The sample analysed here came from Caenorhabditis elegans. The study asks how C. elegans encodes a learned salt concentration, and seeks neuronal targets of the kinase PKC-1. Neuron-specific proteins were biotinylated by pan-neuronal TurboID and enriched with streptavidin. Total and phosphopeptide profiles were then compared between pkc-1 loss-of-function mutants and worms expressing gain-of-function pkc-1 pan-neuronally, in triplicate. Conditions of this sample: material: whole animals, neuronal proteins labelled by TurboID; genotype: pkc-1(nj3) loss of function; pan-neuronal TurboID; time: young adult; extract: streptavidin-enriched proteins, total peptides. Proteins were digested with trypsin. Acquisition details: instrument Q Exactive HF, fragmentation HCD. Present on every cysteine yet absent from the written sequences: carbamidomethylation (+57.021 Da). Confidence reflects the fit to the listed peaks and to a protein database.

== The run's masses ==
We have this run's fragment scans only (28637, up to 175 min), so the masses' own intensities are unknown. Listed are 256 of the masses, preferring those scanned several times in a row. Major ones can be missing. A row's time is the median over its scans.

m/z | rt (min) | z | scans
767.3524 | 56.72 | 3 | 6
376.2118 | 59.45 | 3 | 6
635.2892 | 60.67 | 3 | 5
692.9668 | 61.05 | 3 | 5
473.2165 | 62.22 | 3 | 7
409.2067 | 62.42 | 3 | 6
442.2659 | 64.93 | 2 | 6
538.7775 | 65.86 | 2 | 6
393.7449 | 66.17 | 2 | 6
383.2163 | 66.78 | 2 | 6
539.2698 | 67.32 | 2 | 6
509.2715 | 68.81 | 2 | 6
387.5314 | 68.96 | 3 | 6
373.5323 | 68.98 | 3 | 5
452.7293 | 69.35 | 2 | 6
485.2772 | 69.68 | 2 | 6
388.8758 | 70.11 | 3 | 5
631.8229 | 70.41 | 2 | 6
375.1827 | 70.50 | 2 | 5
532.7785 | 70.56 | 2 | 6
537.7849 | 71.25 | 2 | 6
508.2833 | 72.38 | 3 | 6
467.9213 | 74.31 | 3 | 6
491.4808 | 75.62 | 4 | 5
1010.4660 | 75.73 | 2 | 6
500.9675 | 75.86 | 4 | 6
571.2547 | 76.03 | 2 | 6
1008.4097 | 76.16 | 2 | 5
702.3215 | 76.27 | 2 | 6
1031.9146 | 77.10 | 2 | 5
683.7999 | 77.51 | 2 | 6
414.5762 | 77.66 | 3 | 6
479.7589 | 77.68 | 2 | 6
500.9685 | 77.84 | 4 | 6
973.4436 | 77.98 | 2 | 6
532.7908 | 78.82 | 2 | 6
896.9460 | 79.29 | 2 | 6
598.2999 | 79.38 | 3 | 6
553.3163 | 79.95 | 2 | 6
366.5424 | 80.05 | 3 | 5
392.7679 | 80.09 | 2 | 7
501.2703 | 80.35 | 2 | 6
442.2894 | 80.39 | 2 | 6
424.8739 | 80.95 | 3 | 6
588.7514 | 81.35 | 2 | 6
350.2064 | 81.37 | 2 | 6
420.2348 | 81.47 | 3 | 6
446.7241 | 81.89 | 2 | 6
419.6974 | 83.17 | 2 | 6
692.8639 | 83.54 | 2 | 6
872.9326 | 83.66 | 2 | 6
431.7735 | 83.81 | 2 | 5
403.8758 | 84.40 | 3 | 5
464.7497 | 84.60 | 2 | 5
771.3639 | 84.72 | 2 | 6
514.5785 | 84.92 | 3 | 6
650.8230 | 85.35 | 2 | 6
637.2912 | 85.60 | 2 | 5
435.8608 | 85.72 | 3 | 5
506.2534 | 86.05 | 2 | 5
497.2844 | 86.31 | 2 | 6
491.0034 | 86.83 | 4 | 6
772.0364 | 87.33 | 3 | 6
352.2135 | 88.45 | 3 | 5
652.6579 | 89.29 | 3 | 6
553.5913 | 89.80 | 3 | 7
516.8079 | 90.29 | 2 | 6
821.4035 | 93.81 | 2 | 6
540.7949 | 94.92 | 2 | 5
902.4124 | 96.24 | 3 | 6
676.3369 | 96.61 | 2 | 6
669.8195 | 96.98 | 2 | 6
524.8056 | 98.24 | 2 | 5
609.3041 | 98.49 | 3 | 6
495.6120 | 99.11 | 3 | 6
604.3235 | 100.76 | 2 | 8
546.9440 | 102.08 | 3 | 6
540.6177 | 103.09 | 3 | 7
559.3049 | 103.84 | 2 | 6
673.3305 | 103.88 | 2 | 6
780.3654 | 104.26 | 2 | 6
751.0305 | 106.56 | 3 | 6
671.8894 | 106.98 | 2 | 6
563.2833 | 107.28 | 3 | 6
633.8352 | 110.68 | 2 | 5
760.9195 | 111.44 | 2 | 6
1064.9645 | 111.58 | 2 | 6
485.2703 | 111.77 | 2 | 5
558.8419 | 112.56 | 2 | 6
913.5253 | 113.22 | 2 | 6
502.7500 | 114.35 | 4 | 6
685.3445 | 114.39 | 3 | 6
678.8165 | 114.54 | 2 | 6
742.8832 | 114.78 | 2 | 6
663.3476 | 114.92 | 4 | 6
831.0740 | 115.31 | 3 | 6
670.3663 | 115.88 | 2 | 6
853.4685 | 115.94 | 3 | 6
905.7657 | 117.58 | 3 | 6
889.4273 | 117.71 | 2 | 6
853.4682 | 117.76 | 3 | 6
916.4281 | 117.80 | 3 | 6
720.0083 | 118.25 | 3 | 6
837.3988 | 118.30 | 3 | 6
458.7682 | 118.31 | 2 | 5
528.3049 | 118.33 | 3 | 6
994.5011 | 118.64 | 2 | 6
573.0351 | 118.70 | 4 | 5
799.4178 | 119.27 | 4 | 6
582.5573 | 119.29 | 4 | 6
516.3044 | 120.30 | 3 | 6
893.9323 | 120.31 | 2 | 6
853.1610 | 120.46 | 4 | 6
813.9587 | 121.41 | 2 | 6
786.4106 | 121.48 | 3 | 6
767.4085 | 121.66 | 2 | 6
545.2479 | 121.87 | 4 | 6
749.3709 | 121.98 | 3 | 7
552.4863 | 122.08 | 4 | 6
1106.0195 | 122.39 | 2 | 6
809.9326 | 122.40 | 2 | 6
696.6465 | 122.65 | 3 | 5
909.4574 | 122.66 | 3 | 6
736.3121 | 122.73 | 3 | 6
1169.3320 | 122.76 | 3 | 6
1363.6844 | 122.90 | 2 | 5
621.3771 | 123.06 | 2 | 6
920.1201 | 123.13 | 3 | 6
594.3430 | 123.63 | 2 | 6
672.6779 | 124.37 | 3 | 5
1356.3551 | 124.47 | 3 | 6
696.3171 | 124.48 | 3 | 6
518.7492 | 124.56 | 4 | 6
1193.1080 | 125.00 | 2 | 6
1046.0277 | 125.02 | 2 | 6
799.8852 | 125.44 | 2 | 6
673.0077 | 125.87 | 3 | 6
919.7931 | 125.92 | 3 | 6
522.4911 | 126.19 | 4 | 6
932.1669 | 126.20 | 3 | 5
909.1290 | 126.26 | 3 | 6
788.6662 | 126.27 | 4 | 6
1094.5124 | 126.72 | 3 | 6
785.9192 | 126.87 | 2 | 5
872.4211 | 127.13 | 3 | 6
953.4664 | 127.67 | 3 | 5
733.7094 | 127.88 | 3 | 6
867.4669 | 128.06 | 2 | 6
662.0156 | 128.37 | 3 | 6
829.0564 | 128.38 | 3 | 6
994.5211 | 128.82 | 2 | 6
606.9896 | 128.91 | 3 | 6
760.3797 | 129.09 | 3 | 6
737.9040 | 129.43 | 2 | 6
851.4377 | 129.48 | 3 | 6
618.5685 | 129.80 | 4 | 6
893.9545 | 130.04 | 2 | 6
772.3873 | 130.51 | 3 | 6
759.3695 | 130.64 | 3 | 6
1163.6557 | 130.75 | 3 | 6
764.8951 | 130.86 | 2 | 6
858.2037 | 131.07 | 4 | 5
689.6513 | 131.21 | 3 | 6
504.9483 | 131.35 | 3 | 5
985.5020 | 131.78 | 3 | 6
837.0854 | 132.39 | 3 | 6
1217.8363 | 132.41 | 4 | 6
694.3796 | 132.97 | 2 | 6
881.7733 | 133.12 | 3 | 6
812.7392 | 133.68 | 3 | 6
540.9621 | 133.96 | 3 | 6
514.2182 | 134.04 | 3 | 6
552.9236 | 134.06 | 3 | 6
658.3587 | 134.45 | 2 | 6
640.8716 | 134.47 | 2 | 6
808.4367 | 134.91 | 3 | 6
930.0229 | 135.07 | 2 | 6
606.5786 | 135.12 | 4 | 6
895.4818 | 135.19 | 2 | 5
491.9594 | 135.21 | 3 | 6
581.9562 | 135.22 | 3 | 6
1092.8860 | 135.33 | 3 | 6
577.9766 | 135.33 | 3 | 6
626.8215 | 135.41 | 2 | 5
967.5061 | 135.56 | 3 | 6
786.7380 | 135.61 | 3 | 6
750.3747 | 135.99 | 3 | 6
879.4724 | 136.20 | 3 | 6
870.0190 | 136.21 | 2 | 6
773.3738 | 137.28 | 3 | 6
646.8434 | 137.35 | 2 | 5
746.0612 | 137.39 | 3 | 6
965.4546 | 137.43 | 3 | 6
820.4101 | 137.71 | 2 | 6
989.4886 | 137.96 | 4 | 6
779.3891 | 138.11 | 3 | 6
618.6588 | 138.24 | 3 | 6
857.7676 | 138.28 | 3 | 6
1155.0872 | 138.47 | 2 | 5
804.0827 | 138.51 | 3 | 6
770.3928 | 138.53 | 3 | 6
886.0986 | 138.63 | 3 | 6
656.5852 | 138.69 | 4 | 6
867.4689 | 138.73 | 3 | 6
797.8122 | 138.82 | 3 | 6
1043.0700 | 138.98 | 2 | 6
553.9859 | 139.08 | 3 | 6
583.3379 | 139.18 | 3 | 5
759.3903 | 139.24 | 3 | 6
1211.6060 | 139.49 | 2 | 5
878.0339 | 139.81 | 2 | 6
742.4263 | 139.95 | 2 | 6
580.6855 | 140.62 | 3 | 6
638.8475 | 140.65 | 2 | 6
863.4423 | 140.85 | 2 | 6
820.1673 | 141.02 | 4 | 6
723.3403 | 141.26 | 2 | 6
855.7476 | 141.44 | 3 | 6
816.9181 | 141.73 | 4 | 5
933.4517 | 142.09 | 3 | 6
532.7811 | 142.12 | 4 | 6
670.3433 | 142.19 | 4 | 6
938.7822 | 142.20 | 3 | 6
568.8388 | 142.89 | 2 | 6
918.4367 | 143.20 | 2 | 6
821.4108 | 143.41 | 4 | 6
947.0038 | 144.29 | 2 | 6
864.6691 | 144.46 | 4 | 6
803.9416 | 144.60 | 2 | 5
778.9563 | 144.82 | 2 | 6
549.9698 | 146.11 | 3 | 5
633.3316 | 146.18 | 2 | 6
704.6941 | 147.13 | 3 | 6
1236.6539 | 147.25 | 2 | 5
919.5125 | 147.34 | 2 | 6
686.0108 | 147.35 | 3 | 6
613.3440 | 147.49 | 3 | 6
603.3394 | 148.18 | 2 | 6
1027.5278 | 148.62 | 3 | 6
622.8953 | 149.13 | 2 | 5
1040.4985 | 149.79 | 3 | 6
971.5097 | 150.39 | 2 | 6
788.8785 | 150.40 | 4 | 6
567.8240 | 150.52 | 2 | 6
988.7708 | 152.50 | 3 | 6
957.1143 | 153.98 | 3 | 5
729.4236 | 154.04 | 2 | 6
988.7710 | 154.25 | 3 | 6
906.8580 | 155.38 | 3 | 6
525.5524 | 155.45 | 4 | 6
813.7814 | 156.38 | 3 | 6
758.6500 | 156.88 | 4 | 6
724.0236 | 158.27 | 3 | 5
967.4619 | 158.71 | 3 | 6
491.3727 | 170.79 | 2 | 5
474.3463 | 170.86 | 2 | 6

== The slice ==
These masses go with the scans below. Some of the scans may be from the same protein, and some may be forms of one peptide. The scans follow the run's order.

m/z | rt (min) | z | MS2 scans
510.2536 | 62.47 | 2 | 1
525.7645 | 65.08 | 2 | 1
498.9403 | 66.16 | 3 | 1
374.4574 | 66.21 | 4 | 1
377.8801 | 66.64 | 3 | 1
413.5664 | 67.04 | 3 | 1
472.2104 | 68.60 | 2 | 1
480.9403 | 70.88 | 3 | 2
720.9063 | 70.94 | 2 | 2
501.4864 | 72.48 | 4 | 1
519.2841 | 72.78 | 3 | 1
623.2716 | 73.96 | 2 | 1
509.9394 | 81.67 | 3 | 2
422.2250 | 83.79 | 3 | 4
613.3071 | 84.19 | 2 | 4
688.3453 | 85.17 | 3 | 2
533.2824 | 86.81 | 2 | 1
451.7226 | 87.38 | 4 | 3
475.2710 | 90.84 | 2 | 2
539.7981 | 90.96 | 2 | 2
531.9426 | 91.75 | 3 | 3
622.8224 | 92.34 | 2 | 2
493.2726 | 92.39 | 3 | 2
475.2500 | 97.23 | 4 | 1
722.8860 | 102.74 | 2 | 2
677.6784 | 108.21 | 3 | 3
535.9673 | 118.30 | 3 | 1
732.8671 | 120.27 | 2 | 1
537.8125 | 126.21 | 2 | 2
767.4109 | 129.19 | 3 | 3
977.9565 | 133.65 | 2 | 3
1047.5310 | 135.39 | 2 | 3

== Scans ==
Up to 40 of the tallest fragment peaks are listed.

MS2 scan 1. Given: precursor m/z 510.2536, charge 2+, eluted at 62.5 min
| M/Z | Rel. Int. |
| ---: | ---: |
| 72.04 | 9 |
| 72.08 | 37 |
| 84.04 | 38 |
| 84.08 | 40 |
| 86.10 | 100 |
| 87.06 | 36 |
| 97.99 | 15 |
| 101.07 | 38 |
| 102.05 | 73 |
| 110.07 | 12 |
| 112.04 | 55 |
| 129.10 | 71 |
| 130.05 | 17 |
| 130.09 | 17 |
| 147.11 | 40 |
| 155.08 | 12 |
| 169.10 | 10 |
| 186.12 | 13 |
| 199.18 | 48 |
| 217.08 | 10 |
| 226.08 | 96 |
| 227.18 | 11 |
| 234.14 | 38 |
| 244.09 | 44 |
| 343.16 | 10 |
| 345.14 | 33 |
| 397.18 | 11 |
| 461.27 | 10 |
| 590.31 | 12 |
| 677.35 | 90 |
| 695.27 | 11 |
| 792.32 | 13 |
First choice: [Acetyl]-SNVSEQVSK
Probability correct: 99%
Interpreted peaks: y1 147.11, y2 234.14, y4 461.27, y5 590.31, y6 677.35, b1 130.05, b2 244.09, b3 343.16, y1-H2O 129.10, y1-NH3 130.09, b2-H2O 226.08, a1 102.05, int. SE 217.08, int. SEQ 345.14, Imm-V 72.08, Imm-E-H2O 84.04, Imm-K-NH3 84.08, Imm-N 87.06, Imm-Q 101.07

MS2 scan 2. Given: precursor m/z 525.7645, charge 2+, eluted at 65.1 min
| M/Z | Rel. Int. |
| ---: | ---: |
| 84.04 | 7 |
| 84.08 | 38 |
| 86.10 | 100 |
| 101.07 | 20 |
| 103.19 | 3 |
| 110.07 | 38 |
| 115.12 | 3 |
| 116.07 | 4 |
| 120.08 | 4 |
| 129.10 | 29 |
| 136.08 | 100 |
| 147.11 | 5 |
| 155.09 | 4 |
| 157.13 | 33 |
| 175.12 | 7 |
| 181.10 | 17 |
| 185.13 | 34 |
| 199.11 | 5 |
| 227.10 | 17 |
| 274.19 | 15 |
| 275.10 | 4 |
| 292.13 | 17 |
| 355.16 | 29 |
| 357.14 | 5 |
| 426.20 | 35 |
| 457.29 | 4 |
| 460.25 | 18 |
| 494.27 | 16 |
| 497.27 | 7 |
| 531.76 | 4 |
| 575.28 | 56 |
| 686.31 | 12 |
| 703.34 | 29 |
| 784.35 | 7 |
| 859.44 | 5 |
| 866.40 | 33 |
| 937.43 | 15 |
First choice: IAYEQVGDR
Probability correct: 60%
Also possible: IAYQEVGDR - 10%
Two adjacent residues could be the other way round.
Interpreted peaks (best match): y1 175.12, y6 703.34, y7 866.40, y8 937.43, b2 185.13, y6-NH3 686.31, a2 157.13, Imm-E-H2O 84.04, Imm-L/I 86.10, Imm-Q 101.07, Imm-Y 136.08

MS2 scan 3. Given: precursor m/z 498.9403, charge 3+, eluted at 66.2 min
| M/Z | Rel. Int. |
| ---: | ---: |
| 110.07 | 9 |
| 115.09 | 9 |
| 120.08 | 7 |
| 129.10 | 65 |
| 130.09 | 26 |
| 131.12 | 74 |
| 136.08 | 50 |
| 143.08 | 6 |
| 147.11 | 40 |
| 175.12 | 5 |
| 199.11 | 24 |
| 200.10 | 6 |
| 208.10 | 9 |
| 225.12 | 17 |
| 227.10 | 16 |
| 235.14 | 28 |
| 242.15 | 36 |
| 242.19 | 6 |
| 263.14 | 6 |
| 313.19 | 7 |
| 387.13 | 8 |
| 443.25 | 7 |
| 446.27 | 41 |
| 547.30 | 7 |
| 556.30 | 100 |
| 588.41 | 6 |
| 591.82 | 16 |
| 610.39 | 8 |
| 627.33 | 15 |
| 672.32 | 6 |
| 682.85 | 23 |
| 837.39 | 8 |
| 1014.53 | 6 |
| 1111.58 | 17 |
First choice: LQAAPECHSLLKK
Probability correct: 99%
Interpreted peaks: y1 147.11, y5 588.41, y7(2+) 443.25, y8 1014.53, y9 1111.58, y9(2+) 556.30, y10(2+) 591.82, y11(2+) 627.33, b2 242.15, b3 313.19, y1-H2O 129.10, y1-NH3 130.09, y9-H2O(2+) 547.30, y12-NH3(2+) 682.85, b2-NH3 225.12, int. AA-CO 115.09, int. AA 143.08, int. PE-CO 199.11, int. QA 200.10, int. PE 227.10, int. LK 242.19, int. PEC 387.13, Imm-H 110.07

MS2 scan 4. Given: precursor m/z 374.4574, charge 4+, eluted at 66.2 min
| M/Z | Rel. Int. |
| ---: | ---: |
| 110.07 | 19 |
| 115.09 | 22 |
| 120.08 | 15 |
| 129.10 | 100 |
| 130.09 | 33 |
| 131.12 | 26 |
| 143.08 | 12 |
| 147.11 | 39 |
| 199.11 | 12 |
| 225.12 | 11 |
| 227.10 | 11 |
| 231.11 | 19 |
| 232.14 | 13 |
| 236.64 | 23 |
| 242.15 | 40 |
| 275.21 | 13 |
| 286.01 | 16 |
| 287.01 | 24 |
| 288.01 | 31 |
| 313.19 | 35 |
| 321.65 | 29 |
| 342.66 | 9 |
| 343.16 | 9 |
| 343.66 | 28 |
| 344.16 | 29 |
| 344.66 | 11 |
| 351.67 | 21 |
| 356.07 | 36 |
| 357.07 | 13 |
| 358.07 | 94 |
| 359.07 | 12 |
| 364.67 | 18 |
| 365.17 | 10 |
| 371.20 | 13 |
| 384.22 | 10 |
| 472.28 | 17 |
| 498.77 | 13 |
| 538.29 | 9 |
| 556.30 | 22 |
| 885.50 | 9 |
The same neutral mass as scan 3, at another charge and at about the same time. The peaks in common include scan 3's b2, b3, y1 and y9(2+).
First choice: LQAAPECHSLLKK
Probability correct: 99%
Interpreted peaks: y1 147.11, y2 275.21, y7 885.50, y9(2+) 556.30, y9(3+) 371.20, b2 242.15, b3 313.19, b4 384.22, y1-H2O 129.10, y1-NH3 130.09, y8-H2O(2+) 498.77, b2-NH3 225.12, Imm-H 110.07

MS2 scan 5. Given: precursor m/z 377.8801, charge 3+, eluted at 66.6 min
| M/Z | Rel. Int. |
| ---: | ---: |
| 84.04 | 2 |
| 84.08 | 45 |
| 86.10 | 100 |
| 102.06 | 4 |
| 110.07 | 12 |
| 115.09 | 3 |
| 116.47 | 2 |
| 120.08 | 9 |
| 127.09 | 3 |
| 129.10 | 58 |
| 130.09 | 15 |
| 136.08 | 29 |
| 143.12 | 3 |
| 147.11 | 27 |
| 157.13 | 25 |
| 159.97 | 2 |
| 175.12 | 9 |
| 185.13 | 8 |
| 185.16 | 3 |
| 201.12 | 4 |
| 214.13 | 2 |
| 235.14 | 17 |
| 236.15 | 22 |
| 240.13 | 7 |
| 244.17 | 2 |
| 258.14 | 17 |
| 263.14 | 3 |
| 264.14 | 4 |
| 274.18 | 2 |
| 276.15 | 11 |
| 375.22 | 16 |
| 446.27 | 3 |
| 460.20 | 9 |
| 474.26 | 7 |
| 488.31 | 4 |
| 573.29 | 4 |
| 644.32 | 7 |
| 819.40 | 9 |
First choice: ALKESDLVEK
Probability correct: 99%
Interpreted peaks: y1 147.11, y2 276.15, y3 375.22, y4 488.31, y8(2+) 474.26, b2 185.13, b6 644.32, y1-H2O 129.10, y1-NH3 130.09, y2-H2O 258.14, y4-NH3(2+) 236.15, a2 157.13, int. KESD 460.20, Imm-E-H2O 84.04, Imm-K-NH3 84.08, Imm-L/I 86.10, Imm-E 102.06

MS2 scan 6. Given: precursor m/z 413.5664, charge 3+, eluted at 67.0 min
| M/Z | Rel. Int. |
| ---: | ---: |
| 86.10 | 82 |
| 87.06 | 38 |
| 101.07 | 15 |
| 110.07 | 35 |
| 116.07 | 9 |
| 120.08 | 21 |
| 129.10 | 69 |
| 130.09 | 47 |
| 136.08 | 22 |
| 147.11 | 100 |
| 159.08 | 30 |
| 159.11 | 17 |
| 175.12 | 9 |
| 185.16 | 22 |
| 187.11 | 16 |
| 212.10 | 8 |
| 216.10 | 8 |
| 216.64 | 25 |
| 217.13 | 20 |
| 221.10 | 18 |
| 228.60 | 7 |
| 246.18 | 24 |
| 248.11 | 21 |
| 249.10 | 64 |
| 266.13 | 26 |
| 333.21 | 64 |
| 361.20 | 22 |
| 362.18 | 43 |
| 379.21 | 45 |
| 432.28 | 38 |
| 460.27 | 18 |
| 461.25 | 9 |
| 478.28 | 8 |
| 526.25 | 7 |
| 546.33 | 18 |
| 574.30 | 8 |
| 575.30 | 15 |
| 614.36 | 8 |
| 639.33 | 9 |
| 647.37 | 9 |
First choice: QHLVNTNVSVK
Probability correct: 99%
Interpreted peaks: y1 147.11, y2 246.18, y3 333.21, y4 432.28, y4(2+) 216.64, y5 546.33, y6 647.37, b2 266.13, b3 379.21, b4 478.28, y1-H2O 129.10, y1-NH3 130.09, b2-H2O 248.11, b2-NH3 249.10, b3-H2O 361.20, b3-NH3 362.18, b4-H2O 460.27, b4-NH3 461.25, b5-H2O 574.30, b5-NH3 575.30, a1 101.07, int. VS-CO 159.11, int. VS 187.11, int. NT 216.10, Imm-L/I 86.10, Imm-N 87.06, Imm-H 110.07

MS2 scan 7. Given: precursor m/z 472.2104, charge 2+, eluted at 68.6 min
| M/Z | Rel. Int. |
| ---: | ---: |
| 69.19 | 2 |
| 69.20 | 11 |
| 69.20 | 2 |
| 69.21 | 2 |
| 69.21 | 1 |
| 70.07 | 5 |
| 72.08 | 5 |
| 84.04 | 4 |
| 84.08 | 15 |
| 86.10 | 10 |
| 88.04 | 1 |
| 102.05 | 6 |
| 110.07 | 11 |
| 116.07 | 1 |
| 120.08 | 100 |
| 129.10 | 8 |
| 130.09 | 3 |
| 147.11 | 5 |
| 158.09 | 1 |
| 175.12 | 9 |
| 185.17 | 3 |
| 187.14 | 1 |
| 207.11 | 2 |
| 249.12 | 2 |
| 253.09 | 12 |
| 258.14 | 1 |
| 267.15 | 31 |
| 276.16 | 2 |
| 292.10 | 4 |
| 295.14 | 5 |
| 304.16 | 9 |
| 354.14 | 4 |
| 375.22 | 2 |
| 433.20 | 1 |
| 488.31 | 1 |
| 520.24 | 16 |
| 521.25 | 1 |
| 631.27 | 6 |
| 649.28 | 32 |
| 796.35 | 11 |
First choice: FFESEER
Probability correct: 99%
Interpreted peaks: y1 175.12, y2 304.16, y3 433.20, y4 520.24, y5 649.28, y6 796.35, b2 295.14, y1-NH3 158.09, y5-H2O 631.27, a2 267.15, Imm-E-H2O 84.04, Imm-E 102.05, Imm-F 120.08

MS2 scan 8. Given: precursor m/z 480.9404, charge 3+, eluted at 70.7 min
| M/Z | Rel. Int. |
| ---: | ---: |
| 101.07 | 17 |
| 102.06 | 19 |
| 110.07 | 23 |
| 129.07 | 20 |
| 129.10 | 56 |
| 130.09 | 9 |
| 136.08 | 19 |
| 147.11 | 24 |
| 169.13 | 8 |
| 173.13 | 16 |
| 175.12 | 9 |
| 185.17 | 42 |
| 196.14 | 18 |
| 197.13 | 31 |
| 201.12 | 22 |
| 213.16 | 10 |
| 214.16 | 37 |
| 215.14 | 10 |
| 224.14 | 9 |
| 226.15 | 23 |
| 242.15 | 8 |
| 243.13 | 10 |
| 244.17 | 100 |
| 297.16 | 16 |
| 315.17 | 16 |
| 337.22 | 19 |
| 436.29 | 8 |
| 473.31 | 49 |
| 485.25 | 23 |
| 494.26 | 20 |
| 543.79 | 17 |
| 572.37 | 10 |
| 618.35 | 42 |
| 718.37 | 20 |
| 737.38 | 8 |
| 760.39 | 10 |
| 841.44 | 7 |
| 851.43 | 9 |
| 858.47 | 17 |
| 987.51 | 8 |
First choice: QILVEGDNVTKPK
Probability correct: 99%
Interpreted peaks: y1 147.11, y2 244.17, y4 473.31, y5 572.37, y8 858.47, y9 987.51, y9(2+) 494.26, y10(2+) 543.79, b2 242.15, y1-H2O 129.10, y1-NH3 130.09, y2-H2O 226.15, y8-NH3 841.44, y9-H2O(2+) 485.25, b2-H2O 224.14, b3-H2O 337.22, b4-H2O 436.29, b7-H2O 737.38, b8-H2O 851.43, a1 101.07, a2 214.16, int. VT-CO 173.13, int. LV-CO 185.17, int. VT 201.12, int. LV 213.16, int. NVT-H2O 297.16, int. NVT 315.17, Imm-E 102.06

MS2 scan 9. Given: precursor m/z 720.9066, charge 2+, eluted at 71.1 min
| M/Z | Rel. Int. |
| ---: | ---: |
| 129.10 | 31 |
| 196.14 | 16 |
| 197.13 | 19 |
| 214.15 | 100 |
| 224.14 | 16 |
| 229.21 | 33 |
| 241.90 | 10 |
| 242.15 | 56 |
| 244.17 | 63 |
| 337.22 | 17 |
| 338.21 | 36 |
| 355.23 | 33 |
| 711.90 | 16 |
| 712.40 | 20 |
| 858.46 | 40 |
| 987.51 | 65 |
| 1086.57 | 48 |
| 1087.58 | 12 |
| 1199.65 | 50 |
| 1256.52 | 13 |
Same neutral mass as scan 8, at another charge and at about the same time. Recurring here: scan 8's b2, y2, y8 and y9.
First choice: QILVEGDNVTKPK
Probability correct: 90%
Interpreted peaks: y2 244.17, y8 858.46, y9 987.51, y10 1086.57, y11 1199.65, b2 242.15, b3 355.23, y1-H2O 129.10, b2-H2O 224.14, b3-H2O 337.22, b3-NH3 338.21, a2 214.15, p-H2O(2+) 711.90, p-NH3(2+) 712.40

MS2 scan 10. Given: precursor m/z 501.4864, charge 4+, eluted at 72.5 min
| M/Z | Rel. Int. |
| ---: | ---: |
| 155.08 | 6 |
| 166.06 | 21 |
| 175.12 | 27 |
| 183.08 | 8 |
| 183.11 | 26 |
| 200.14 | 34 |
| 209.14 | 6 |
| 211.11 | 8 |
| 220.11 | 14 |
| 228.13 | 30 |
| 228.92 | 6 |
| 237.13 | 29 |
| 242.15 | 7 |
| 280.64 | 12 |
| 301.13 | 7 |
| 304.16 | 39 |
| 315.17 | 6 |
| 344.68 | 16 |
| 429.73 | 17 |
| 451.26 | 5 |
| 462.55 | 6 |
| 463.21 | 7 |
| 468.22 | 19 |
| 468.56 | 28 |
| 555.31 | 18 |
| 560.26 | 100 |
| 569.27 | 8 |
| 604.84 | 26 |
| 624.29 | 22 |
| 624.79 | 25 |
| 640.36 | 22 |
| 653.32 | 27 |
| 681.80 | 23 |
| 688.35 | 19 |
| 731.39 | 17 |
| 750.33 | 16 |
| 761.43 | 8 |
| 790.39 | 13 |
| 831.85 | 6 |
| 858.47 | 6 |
First choice: LNIYHDCNDGIKPCQR
Probability correct: 99%
Interpreted peaks: y1 175.12, y3 463.21, y4 560.26, y4(2+) 280.64, y5 688.35, y5(2+) 344.68, y7 858.47, y7(2+) 429.73, y11(2+) 681.80, y12(2+) 750.33, y13(2+) 831.85, b2 228.13, b2-NH3 211.11, a2 200.14, int. YH 301.13

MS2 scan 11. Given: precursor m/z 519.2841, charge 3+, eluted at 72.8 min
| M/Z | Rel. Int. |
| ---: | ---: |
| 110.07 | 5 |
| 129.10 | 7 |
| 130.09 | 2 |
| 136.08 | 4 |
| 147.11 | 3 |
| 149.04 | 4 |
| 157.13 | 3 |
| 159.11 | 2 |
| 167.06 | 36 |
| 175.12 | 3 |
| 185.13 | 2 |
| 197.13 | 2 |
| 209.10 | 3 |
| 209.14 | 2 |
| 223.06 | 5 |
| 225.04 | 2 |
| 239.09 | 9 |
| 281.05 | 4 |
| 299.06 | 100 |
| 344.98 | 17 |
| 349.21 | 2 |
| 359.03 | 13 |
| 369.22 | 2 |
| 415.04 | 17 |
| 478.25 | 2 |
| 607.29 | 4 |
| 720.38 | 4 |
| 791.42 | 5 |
First choice: AHKEISVAIEETTK
Probability correct: 90%
Interpreted peaks: y1 147.11, y3 349.21, y4 478.25, y5 607.29, y6 720.38, y7 791.42, b2 209.10, y1-H2O 129.10, y1-NH3 130.09, Imm-H 110.07

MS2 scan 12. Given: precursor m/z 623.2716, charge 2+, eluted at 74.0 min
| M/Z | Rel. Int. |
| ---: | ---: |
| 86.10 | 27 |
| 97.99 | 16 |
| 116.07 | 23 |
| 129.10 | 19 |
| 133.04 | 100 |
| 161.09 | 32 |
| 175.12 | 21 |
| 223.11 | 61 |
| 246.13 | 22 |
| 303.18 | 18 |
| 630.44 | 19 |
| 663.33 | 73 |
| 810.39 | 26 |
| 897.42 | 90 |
First choice: TSCSFSAAMQR
Probability correct: 99%
Interpreted peaks: y1 175.12, y2 303.18, y6 663.33, y7 810.39, y8 897.42, a2 161.09, Imm-C(cam) 133.04

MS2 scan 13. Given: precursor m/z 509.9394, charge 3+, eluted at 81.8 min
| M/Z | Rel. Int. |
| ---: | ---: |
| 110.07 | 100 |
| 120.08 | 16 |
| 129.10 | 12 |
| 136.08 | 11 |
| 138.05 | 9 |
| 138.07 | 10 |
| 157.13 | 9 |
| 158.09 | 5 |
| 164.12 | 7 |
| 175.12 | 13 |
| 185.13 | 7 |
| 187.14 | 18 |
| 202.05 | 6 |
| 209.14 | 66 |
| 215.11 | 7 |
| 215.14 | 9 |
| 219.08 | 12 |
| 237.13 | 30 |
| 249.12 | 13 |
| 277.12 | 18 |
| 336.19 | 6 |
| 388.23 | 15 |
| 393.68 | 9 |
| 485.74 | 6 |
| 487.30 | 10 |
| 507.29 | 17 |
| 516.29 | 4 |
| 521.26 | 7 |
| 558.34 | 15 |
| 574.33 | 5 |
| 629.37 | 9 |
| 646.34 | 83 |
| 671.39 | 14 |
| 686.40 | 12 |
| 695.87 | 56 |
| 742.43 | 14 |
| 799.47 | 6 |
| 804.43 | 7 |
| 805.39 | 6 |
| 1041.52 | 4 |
First choice: HVYDRDLAAVGVGR
Probability correct: 99%
Interpreted peaks: y1 175.12, y4 388.23, y5 487.30, y6 558.34, y7 629.37, y10(2+) 507.29, y12(2+) 646.34, y13(2+) 695.87, b2 237.13, b6(2+) 393.68, b8(2+) 485.74, b9(2+) 521.26, y1-NH3 158.09, y2-NH3 215.11, a2 209.14, int. LA-CO 157.13, int. LA 185.13, Imm-H 110.07, Imm-Y 136.08

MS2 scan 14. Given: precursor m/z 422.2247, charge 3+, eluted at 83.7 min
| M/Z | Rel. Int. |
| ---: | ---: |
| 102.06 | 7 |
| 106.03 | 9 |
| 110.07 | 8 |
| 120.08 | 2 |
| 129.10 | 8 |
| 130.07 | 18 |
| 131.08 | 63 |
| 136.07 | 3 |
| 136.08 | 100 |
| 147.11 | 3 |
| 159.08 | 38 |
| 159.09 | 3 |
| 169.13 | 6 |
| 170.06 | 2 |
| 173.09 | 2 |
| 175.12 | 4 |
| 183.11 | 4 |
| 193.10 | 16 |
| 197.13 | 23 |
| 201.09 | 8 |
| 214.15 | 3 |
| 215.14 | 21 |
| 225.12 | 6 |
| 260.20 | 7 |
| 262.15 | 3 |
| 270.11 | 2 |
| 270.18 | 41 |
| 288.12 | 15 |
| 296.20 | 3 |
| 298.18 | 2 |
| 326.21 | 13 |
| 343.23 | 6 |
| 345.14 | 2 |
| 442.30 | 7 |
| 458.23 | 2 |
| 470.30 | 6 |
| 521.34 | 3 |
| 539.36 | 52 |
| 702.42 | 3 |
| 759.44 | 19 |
First choice: unidentified

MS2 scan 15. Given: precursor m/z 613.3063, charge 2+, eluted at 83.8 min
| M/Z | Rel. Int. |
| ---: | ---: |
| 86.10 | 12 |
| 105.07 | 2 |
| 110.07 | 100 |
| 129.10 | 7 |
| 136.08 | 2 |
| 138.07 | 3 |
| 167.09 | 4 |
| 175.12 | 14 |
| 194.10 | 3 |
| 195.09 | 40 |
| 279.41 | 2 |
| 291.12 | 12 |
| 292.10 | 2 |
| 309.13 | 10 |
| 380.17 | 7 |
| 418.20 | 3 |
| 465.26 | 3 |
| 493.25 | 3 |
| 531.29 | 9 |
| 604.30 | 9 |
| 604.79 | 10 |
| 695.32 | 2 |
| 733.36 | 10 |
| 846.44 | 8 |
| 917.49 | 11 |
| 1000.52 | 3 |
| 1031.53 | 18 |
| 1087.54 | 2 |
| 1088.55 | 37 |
First choice: no peptide assigned

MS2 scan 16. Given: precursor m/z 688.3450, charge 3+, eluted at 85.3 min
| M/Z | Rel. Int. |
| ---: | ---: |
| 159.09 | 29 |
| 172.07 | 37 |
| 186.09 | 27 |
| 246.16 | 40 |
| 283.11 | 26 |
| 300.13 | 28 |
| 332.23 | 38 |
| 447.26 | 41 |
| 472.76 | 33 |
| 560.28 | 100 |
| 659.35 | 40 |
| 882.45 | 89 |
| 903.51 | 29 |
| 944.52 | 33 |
First choice: NGQTVTCHYVLTLEN[Deamidated]GKK
Probability correct: 90%
Interpreted peaks: y3 332.23, y4 447.26, y8 903.51, y15(2+) 882.45, b2 172.07, b3 300.13, b3-NH3 283.11, int. GQ 186.09

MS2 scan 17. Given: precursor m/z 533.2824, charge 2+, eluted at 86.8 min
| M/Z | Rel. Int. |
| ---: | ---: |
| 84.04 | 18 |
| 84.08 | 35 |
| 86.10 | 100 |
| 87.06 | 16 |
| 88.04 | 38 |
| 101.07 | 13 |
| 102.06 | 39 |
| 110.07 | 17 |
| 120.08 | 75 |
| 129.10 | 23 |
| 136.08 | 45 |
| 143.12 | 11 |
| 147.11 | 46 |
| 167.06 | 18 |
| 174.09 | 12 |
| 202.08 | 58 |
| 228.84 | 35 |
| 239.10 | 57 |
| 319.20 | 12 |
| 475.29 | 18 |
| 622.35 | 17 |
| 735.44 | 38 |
First choice: NSELFGVATK
Probability correct: 99%
Interpreted peaks: y1 147.11, y3 319.20, y5 475.29, y6 622.35, y7 735.44, b2 202.08, y1-H2O 129.10, a1 87.06, a2 174.09, Imm-E-H2O 84.04, Imm-K-NH3 84.08, Imm-L/I 86.10, Imm-E 102.06, Imm-F 120.08

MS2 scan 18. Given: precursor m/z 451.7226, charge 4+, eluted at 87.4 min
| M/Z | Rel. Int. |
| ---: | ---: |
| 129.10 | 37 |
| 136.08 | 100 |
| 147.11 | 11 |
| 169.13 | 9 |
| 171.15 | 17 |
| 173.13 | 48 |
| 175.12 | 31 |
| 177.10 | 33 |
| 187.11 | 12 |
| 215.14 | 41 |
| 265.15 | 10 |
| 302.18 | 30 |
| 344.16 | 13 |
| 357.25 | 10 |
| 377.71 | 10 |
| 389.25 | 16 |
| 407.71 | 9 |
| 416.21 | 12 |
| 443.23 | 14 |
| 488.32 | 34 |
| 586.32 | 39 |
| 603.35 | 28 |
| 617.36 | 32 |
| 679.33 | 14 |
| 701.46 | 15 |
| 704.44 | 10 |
First choice: LEGFDNKDMHEVITR
Probability correct: 99%
Interpreted peaks: y1 175.12, y3 389.25, y4 488.32, y5 617.36, y6(2+) 377.71, y7(2+) 443.23, y11(2+) 679.33, a2 215.14

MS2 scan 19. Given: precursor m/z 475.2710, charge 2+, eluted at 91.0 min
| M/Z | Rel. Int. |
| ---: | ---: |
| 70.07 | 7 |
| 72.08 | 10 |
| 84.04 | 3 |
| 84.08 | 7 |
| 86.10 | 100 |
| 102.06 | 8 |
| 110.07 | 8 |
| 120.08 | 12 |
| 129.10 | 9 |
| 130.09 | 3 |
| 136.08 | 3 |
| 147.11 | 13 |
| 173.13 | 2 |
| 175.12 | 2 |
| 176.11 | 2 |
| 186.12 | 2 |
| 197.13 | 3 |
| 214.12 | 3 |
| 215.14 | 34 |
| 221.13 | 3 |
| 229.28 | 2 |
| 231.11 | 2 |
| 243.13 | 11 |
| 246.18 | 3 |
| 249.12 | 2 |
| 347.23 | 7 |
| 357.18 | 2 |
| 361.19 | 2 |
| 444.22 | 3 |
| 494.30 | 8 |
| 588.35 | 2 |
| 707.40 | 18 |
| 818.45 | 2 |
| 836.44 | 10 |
First choice: LENVFTVK
Probability correct: 99%
Interpreted peaks: y1 147.11, y2 246.18, y3 347.23, y4 494.30, y6 707.40, y7 836.44, b2 243.13, b3 357.18, y1-H2O 129.10, y1-NH3 130.09, y7-H2O 818.45, a2 215.14, int. NV-CO 186.12, int. NV 214.12, int. FT-CO 221.13, int. FT-H2O 231.11, int. FT 249.12, Imm-V 72.08, Imm-E-H2O 84.04, Imm-K-NH3 84.08, Imm-L/I 86.10, Imm-E 102.06, Imm-F 120.08

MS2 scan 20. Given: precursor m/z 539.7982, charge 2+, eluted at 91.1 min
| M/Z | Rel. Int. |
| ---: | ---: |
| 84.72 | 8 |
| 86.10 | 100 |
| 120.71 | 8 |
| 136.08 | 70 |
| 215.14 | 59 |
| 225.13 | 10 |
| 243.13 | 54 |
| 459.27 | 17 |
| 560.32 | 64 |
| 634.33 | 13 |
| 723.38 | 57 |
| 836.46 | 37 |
First choice: ELLYTGNLR
Probability correct: 99%
Interpreted peaks: y4 459.27, y5 560.32, y6 723.38, y7 836.46, b2 243.13, b2-H2O 225.13, a2 215.14, Imm-L/I 86.10, Imm-Y 136.08

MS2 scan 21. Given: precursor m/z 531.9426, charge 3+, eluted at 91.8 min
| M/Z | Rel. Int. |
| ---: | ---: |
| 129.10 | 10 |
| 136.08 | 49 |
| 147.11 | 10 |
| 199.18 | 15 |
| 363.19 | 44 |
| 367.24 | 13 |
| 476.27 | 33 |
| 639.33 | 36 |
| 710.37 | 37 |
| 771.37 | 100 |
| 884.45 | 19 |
First choice: RPLSDSDLAYLSEK
Probability correct: 99%
Interpreted peaks: y1 147.11, y3 363.19, y4 476.27, y5 639.33, y6 710.37, b3 367.24, b7 771.37, b8 884.45, y1-H2O 129.10, Imm-Y 136.08

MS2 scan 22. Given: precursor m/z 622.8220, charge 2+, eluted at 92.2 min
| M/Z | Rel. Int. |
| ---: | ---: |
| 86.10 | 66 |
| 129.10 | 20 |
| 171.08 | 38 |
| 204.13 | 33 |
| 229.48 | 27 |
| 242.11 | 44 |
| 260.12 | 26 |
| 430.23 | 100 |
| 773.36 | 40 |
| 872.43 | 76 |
First choice: TSALVDLDPEGK
Probability correct: 90%
Interpreted peaks: y2 204.13, y4 430.23, y7 773.36, y8 872.43, b3 260.12, y1-H2O 129.10, b2-H2O 171.08, b3-H2O 242.11, Imm-L/I 86.10

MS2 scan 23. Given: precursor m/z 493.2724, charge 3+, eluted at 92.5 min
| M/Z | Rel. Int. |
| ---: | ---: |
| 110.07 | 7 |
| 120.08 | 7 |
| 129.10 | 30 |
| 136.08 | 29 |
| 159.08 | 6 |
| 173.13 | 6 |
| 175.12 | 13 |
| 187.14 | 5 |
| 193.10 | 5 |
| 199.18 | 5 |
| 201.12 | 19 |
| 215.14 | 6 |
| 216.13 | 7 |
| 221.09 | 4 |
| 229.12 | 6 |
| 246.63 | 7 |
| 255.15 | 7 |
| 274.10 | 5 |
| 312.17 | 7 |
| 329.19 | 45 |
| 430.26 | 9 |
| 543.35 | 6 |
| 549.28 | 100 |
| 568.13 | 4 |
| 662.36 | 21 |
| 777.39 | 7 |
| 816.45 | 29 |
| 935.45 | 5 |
First choice: SKLTISADLGYGPR
Probability correct: 98%
Interpreted peaks: y1 175.12, y3 329.19, y4(2+) 246.63, y5 549.28, y6 662.36, y7 777.39, y9 935.45, b2 216.13, b4 430.26, b5 543.35, b8 816.45, y2-NH3 255.15, y3-NH3 312.17, int. SA 159.08, int. IS-CO 173.13, int. LT-CO 187.14, int. GY-CO 193.10, int. IS 201.12, int. LT 215.14, int. GY 221.09, int. DL 229.12, int. SAD 274.10, Imm-Y 136.08

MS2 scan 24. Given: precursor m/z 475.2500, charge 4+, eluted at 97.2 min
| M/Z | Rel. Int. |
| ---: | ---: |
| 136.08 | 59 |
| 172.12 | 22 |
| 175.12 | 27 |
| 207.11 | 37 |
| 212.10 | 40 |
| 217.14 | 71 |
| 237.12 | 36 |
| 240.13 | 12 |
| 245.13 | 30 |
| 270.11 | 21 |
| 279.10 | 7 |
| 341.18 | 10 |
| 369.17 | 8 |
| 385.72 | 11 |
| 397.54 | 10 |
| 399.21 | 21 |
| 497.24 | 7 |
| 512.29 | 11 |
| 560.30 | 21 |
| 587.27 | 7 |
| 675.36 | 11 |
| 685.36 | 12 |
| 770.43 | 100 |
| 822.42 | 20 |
First choice: MLMPNVADQKPITFHR
Probability correct: 90%
Interpreted peaks: y1 175.12, y4 560.30, y6 770.43, y6(2+) 385.72, b2 245.13, b5 587.27, a2 217.14, int. PN 212.10, int. PNVAD 497.24

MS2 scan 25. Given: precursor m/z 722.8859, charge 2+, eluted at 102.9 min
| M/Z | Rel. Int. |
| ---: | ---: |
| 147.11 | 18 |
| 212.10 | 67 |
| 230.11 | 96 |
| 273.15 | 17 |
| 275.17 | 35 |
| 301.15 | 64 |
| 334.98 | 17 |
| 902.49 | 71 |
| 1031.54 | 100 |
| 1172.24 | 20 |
First choice: ASAALESELNAIGAK
Probability correct: 90%
Interpreted peaks: y1 147.11, y3 275.17, y9 902.49, y10 1031.54, b3 230.11, b4 301.15, b3-H2O 212.10, a4 273.15

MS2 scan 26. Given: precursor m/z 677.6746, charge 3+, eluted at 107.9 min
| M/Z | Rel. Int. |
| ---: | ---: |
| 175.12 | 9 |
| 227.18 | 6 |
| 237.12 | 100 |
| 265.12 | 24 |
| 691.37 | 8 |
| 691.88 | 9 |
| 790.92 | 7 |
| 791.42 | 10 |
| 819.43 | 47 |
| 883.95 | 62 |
First choice: TYEGAQFQYGIMRPLTR
Probability correct: 90%
Interpreted peaks: y1 175.12, y11(2+) 691.37, y13(2+) 790.92, y14(2+) 819.43, y15(2+) 883.95, b2 265.12, a2 237.12, y11(2+)+i 691.88, y13(2+)+i 791.42

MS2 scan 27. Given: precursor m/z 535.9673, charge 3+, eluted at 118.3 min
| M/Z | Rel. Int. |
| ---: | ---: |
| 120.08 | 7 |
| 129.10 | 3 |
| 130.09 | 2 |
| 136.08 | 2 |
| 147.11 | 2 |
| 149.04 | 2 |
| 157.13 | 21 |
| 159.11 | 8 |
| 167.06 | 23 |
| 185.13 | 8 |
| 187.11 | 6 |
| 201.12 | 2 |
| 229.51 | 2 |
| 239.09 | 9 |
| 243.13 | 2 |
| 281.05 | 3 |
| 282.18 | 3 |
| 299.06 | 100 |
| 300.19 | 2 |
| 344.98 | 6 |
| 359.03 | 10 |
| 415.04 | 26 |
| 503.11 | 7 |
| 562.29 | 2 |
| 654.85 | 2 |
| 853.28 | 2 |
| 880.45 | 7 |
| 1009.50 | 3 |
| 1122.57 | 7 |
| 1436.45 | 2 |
First choice: ALISVLETFQNDKK
Probability correct: 90%
Interpreted peaks: y1 147.11, y7 880.45, y8 1009.50, y9 1122.57, y11(2+) 654.85, b2 185.13, y1-H2O 129.10, y1-NH3 130.09, y3-NH3(2+) 187.11, a2 157.13, int. ISV-H2O 282.18, int. ISV 300.19, Imm-F 120.08

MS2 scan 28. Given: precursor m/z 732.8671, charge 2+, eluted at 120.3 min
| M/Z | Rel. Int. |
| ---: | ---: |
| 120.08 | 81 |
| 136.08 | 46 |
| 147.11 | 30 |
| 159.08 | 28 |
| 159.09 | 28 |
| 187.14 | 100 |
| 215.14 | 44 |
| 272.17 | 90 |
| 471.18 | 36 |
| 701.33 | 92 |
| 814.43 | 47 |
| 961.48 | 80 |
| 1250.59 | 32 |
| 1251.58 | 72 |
First choice: ITGTMFLWNEPR
Probability correct: 90%
Interpreted peaks: y2 272.17, y5 701.33, y6 814.43, y7 961.48, y10 1250.59, b2 215.14, a2 187.14, int. TG 159.08, Imm-F 120.08, Imm-W 159.09

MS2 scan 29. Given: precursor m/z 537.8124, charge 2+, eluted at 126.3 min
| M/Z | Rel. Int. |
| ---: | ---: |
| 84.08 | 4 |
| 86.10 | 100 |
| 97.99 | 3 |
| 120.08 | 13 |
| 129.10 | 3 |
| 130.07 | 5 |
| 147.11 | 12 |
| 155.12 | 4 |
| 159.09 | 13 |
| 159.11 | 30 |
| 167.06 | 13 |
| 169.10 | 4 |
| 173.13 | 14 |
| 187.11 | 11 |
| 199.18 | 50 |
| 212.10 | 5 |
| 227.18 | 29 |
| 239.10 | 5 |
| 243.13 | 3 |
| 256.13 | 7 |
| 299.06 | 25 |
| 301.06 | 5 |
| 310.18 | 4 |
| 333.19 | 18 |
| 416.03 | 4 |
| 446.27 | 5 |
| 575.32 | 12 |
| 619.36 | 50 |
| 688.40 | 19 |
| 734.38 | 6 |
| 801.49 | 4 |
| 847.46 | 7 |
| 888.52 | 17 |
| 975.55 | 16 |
First choice: VSSILELWK
Probability correct: 99%
Interpreted peaks: y1 147.11, y2 333.19, y3 446.27, y4 575.32, y5 688.40, y6 801.49, y7 888.52, y8 975.55, b2 187.11, y1-H2O 129.10, b2-H2O 169.10, b3-H2O 256.13, a2 159.11, int. IL-CO 199.18, int. IL 227.18, int. LE 243.13, Imm-K-NH3 84.08, Imm-L/I 86.10, Imm-W 159.09

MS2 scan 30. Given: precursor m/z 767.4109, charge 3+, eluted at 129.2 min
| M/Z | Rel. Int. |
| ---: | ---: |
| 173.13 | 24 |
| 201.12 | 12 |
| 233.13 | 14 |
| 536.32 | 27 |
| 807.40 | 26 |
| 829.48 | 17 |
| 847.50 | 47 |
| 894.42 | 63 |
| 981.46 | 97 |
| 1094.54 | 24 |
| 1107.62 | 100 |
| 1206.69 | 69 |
First choice: SLVVHPTLPYVISSSDDMLVK
Probability correct: 90%
Interpreted peaks: y7 807.40, y8 894.42, y9 981.46, y10 1094.54, b2 201.12, b5 536.32, b8 847.50, b10 1107.62, b11 1206.69, a2 173.13

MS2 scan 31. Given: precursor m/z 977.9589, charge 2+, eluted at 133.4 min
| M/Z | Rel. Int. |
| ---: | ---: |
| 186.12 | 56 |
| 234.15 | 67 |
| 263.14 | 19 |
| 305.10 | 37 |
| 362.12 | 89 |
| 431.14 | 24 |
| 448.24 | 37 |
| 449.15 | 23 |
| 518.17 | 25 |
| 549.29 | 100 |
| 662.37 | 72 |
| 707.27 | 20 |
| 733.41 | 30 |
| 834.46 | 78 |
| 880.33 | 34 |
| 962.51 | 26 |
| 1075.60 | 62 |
First choice: [Acetyl]-MMGSSSQELQTALTDVSK
Probability correct: 99%
Interpreted peaks: y2 234.15, y4 448.24, y5 549.29, y6 662.37, y7 733.41, y8 834.46, y9 962.51, y10 1075.60, b2 305.10, b3 362.12, b4 449.15, b8 880.33, b4-H2O 431.14, b5-H2O 518.17

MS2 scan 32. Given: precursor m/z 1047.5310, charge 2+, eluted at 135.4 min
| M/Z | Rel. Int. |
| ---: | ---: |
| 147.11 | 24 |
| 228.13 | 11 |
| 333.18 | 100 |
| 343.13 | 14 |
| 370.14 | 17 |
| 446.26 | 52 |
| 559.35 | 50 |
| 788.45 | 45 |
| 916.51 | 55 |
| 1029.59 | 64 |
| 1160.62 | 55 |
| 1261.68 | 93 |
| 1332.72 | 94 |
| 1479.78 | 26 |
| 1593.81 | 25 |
First choice: LNDGTNFATMLQTQLIGEK
Probability correct: 99%
Interpreted peaks: y1 147.11, y3 333.18, y4 446.26, y5 559.35, y7 788.45, y8 916.51, y9 1029.59, y10 1160.62, y11 1261.68, y12 1332.72, y13 1479.78, y14 1593.81, b2 228.13

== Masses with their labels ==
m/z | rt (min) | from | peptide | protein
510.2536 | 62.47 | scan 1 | [Acetyl]-SNVSEQVSK | tmyb-1
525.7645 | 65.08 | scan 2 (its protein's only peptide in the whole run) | IAYEQVGDR (uncertain) | top-2, if the peptide is right (rests on one peptide)
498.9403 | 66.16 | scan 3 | LQAAPECHSLLKK | F46H5.3
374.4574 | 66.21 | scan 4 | LQAAPECHSLLKK | F46H5.3
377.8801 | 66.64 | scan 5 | ALKESDLVEK | Ulp1 protease family, C-terminal catalytic domain containing protein (Q75MI6)
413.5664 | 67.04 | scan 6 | QHLVNTNVSVK | sta-1
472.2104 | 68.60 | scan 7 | FFESEER | sta-1
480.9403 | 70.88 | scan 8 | QILVEGDNVTKPK | FKBP-2
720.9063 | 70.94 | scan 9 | QILVEGDNVTKPK | FKBP-2
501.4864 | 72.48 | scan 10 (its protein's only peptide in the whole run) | LNIYHDCNDGIKPCQR | ttr-6 (rests on one peptide)
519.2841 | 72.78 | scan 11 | AHKEISVAIEETTK | Ulp1 protease family, C-terminal catalytic domain containing protein (Q75MI6)
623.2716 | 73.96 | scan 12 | TSCSFSAAMQR | pyr-1
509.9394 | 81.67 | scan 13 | HVYDRDLAAVGVGR | ucr-1
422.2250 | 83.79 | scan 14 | not assigned | -
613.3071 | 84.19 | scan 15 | not assigned | -
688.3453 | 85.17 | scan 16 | NGQTVTCHYVLTLEN[Deamidated]GKK | FKBP-2
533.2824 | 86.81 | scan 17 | NSELFGVATK | hrpr-1
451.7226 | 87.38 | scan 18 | LEGFDNKDMHEVITR | gars-1
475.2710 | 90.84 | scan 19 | LENVFTVK | sta-1
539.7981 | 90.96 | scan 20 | ELLYTGNLR | ucr-1
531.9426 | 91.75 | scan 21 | RPLSDSDLAYLSEK | sta-1
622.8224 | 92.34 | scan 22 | TSALVDLDPEGK | F46H5.3
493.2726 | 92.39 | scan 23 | SKLTISADLGYGPR | FKBP-2
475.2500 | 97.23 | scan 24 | MLMPNVADQKPITFHR | sta-1
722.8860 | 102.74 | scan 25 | ASAALESELNAIGAK | ucr-1
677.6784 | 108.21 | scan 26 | TYEGAQFQYGIMRPLTR | Ulp1 protease family, C-terminal catalytic domain containing protein (Q75MI6)
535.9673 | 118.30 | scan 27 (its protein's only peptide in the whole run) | ALISVLETFQNDKK | sars-2 (rests on one peptide)
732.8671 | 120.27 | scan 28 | ITGTMFLWNEPR | xrn-1
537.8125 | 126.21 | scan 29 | VSSILELWK | copb-2
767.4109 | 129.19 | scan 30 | SLVVHPTLPYVISSSDDMLVK | copb-2
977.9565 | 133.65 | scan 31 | [Acetyl]-MMGSSSQELQTALTDVSK | sta-1
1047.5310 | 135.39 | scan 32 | LNDGTNFATMLQTQLIGEK | sta-1

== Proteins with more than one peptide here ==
- Scans 3, 4 and 22: 2 peptides of Probable arginine kinase F46H5.3 (F46H5.3, Q10454). These scans cover residues 55-67 and 147-158 of its 396 residues.
- Scans 5, 11 and 26: 3 peptides of Ulp1 protease family, C-terminal catalytic domain containing protein (CELE_Y94H6A.10, Q75MI6). These scans cover residues 90-130 of its 181 residues.
- Scans 6, 7, 19, 21, 24, 31 and 32: 7 peptides of Signal transducer and activator of transcription 1 (sta-1, Q9NAD6). These scans cover residues 1-18, 57-64, 92-110, 231-241, 411-440 and 570-576 of its 706 residues.
- Scans 8, 9, 16 and 23: 3 peptides of peptidylprolyl isomerase (FKBP-2, Q27462). These scans cover residues 6-36 and 73-86 of its 108 residues.
- Scans 13, 20 and 25: 3 peptides of Cytochrome b-c1 complex subunit 1, mitochondrial (ucr-1, P98080). These scans cover residues 95-109, 407-415 and 439-452 of its 471 residues.
- Scans 29 and 30: 2 peptides of Probable coatomer subunit beta' (copb-2, Q20168). These scans cover residues 104-124 and 765-773 of its 1000 residues.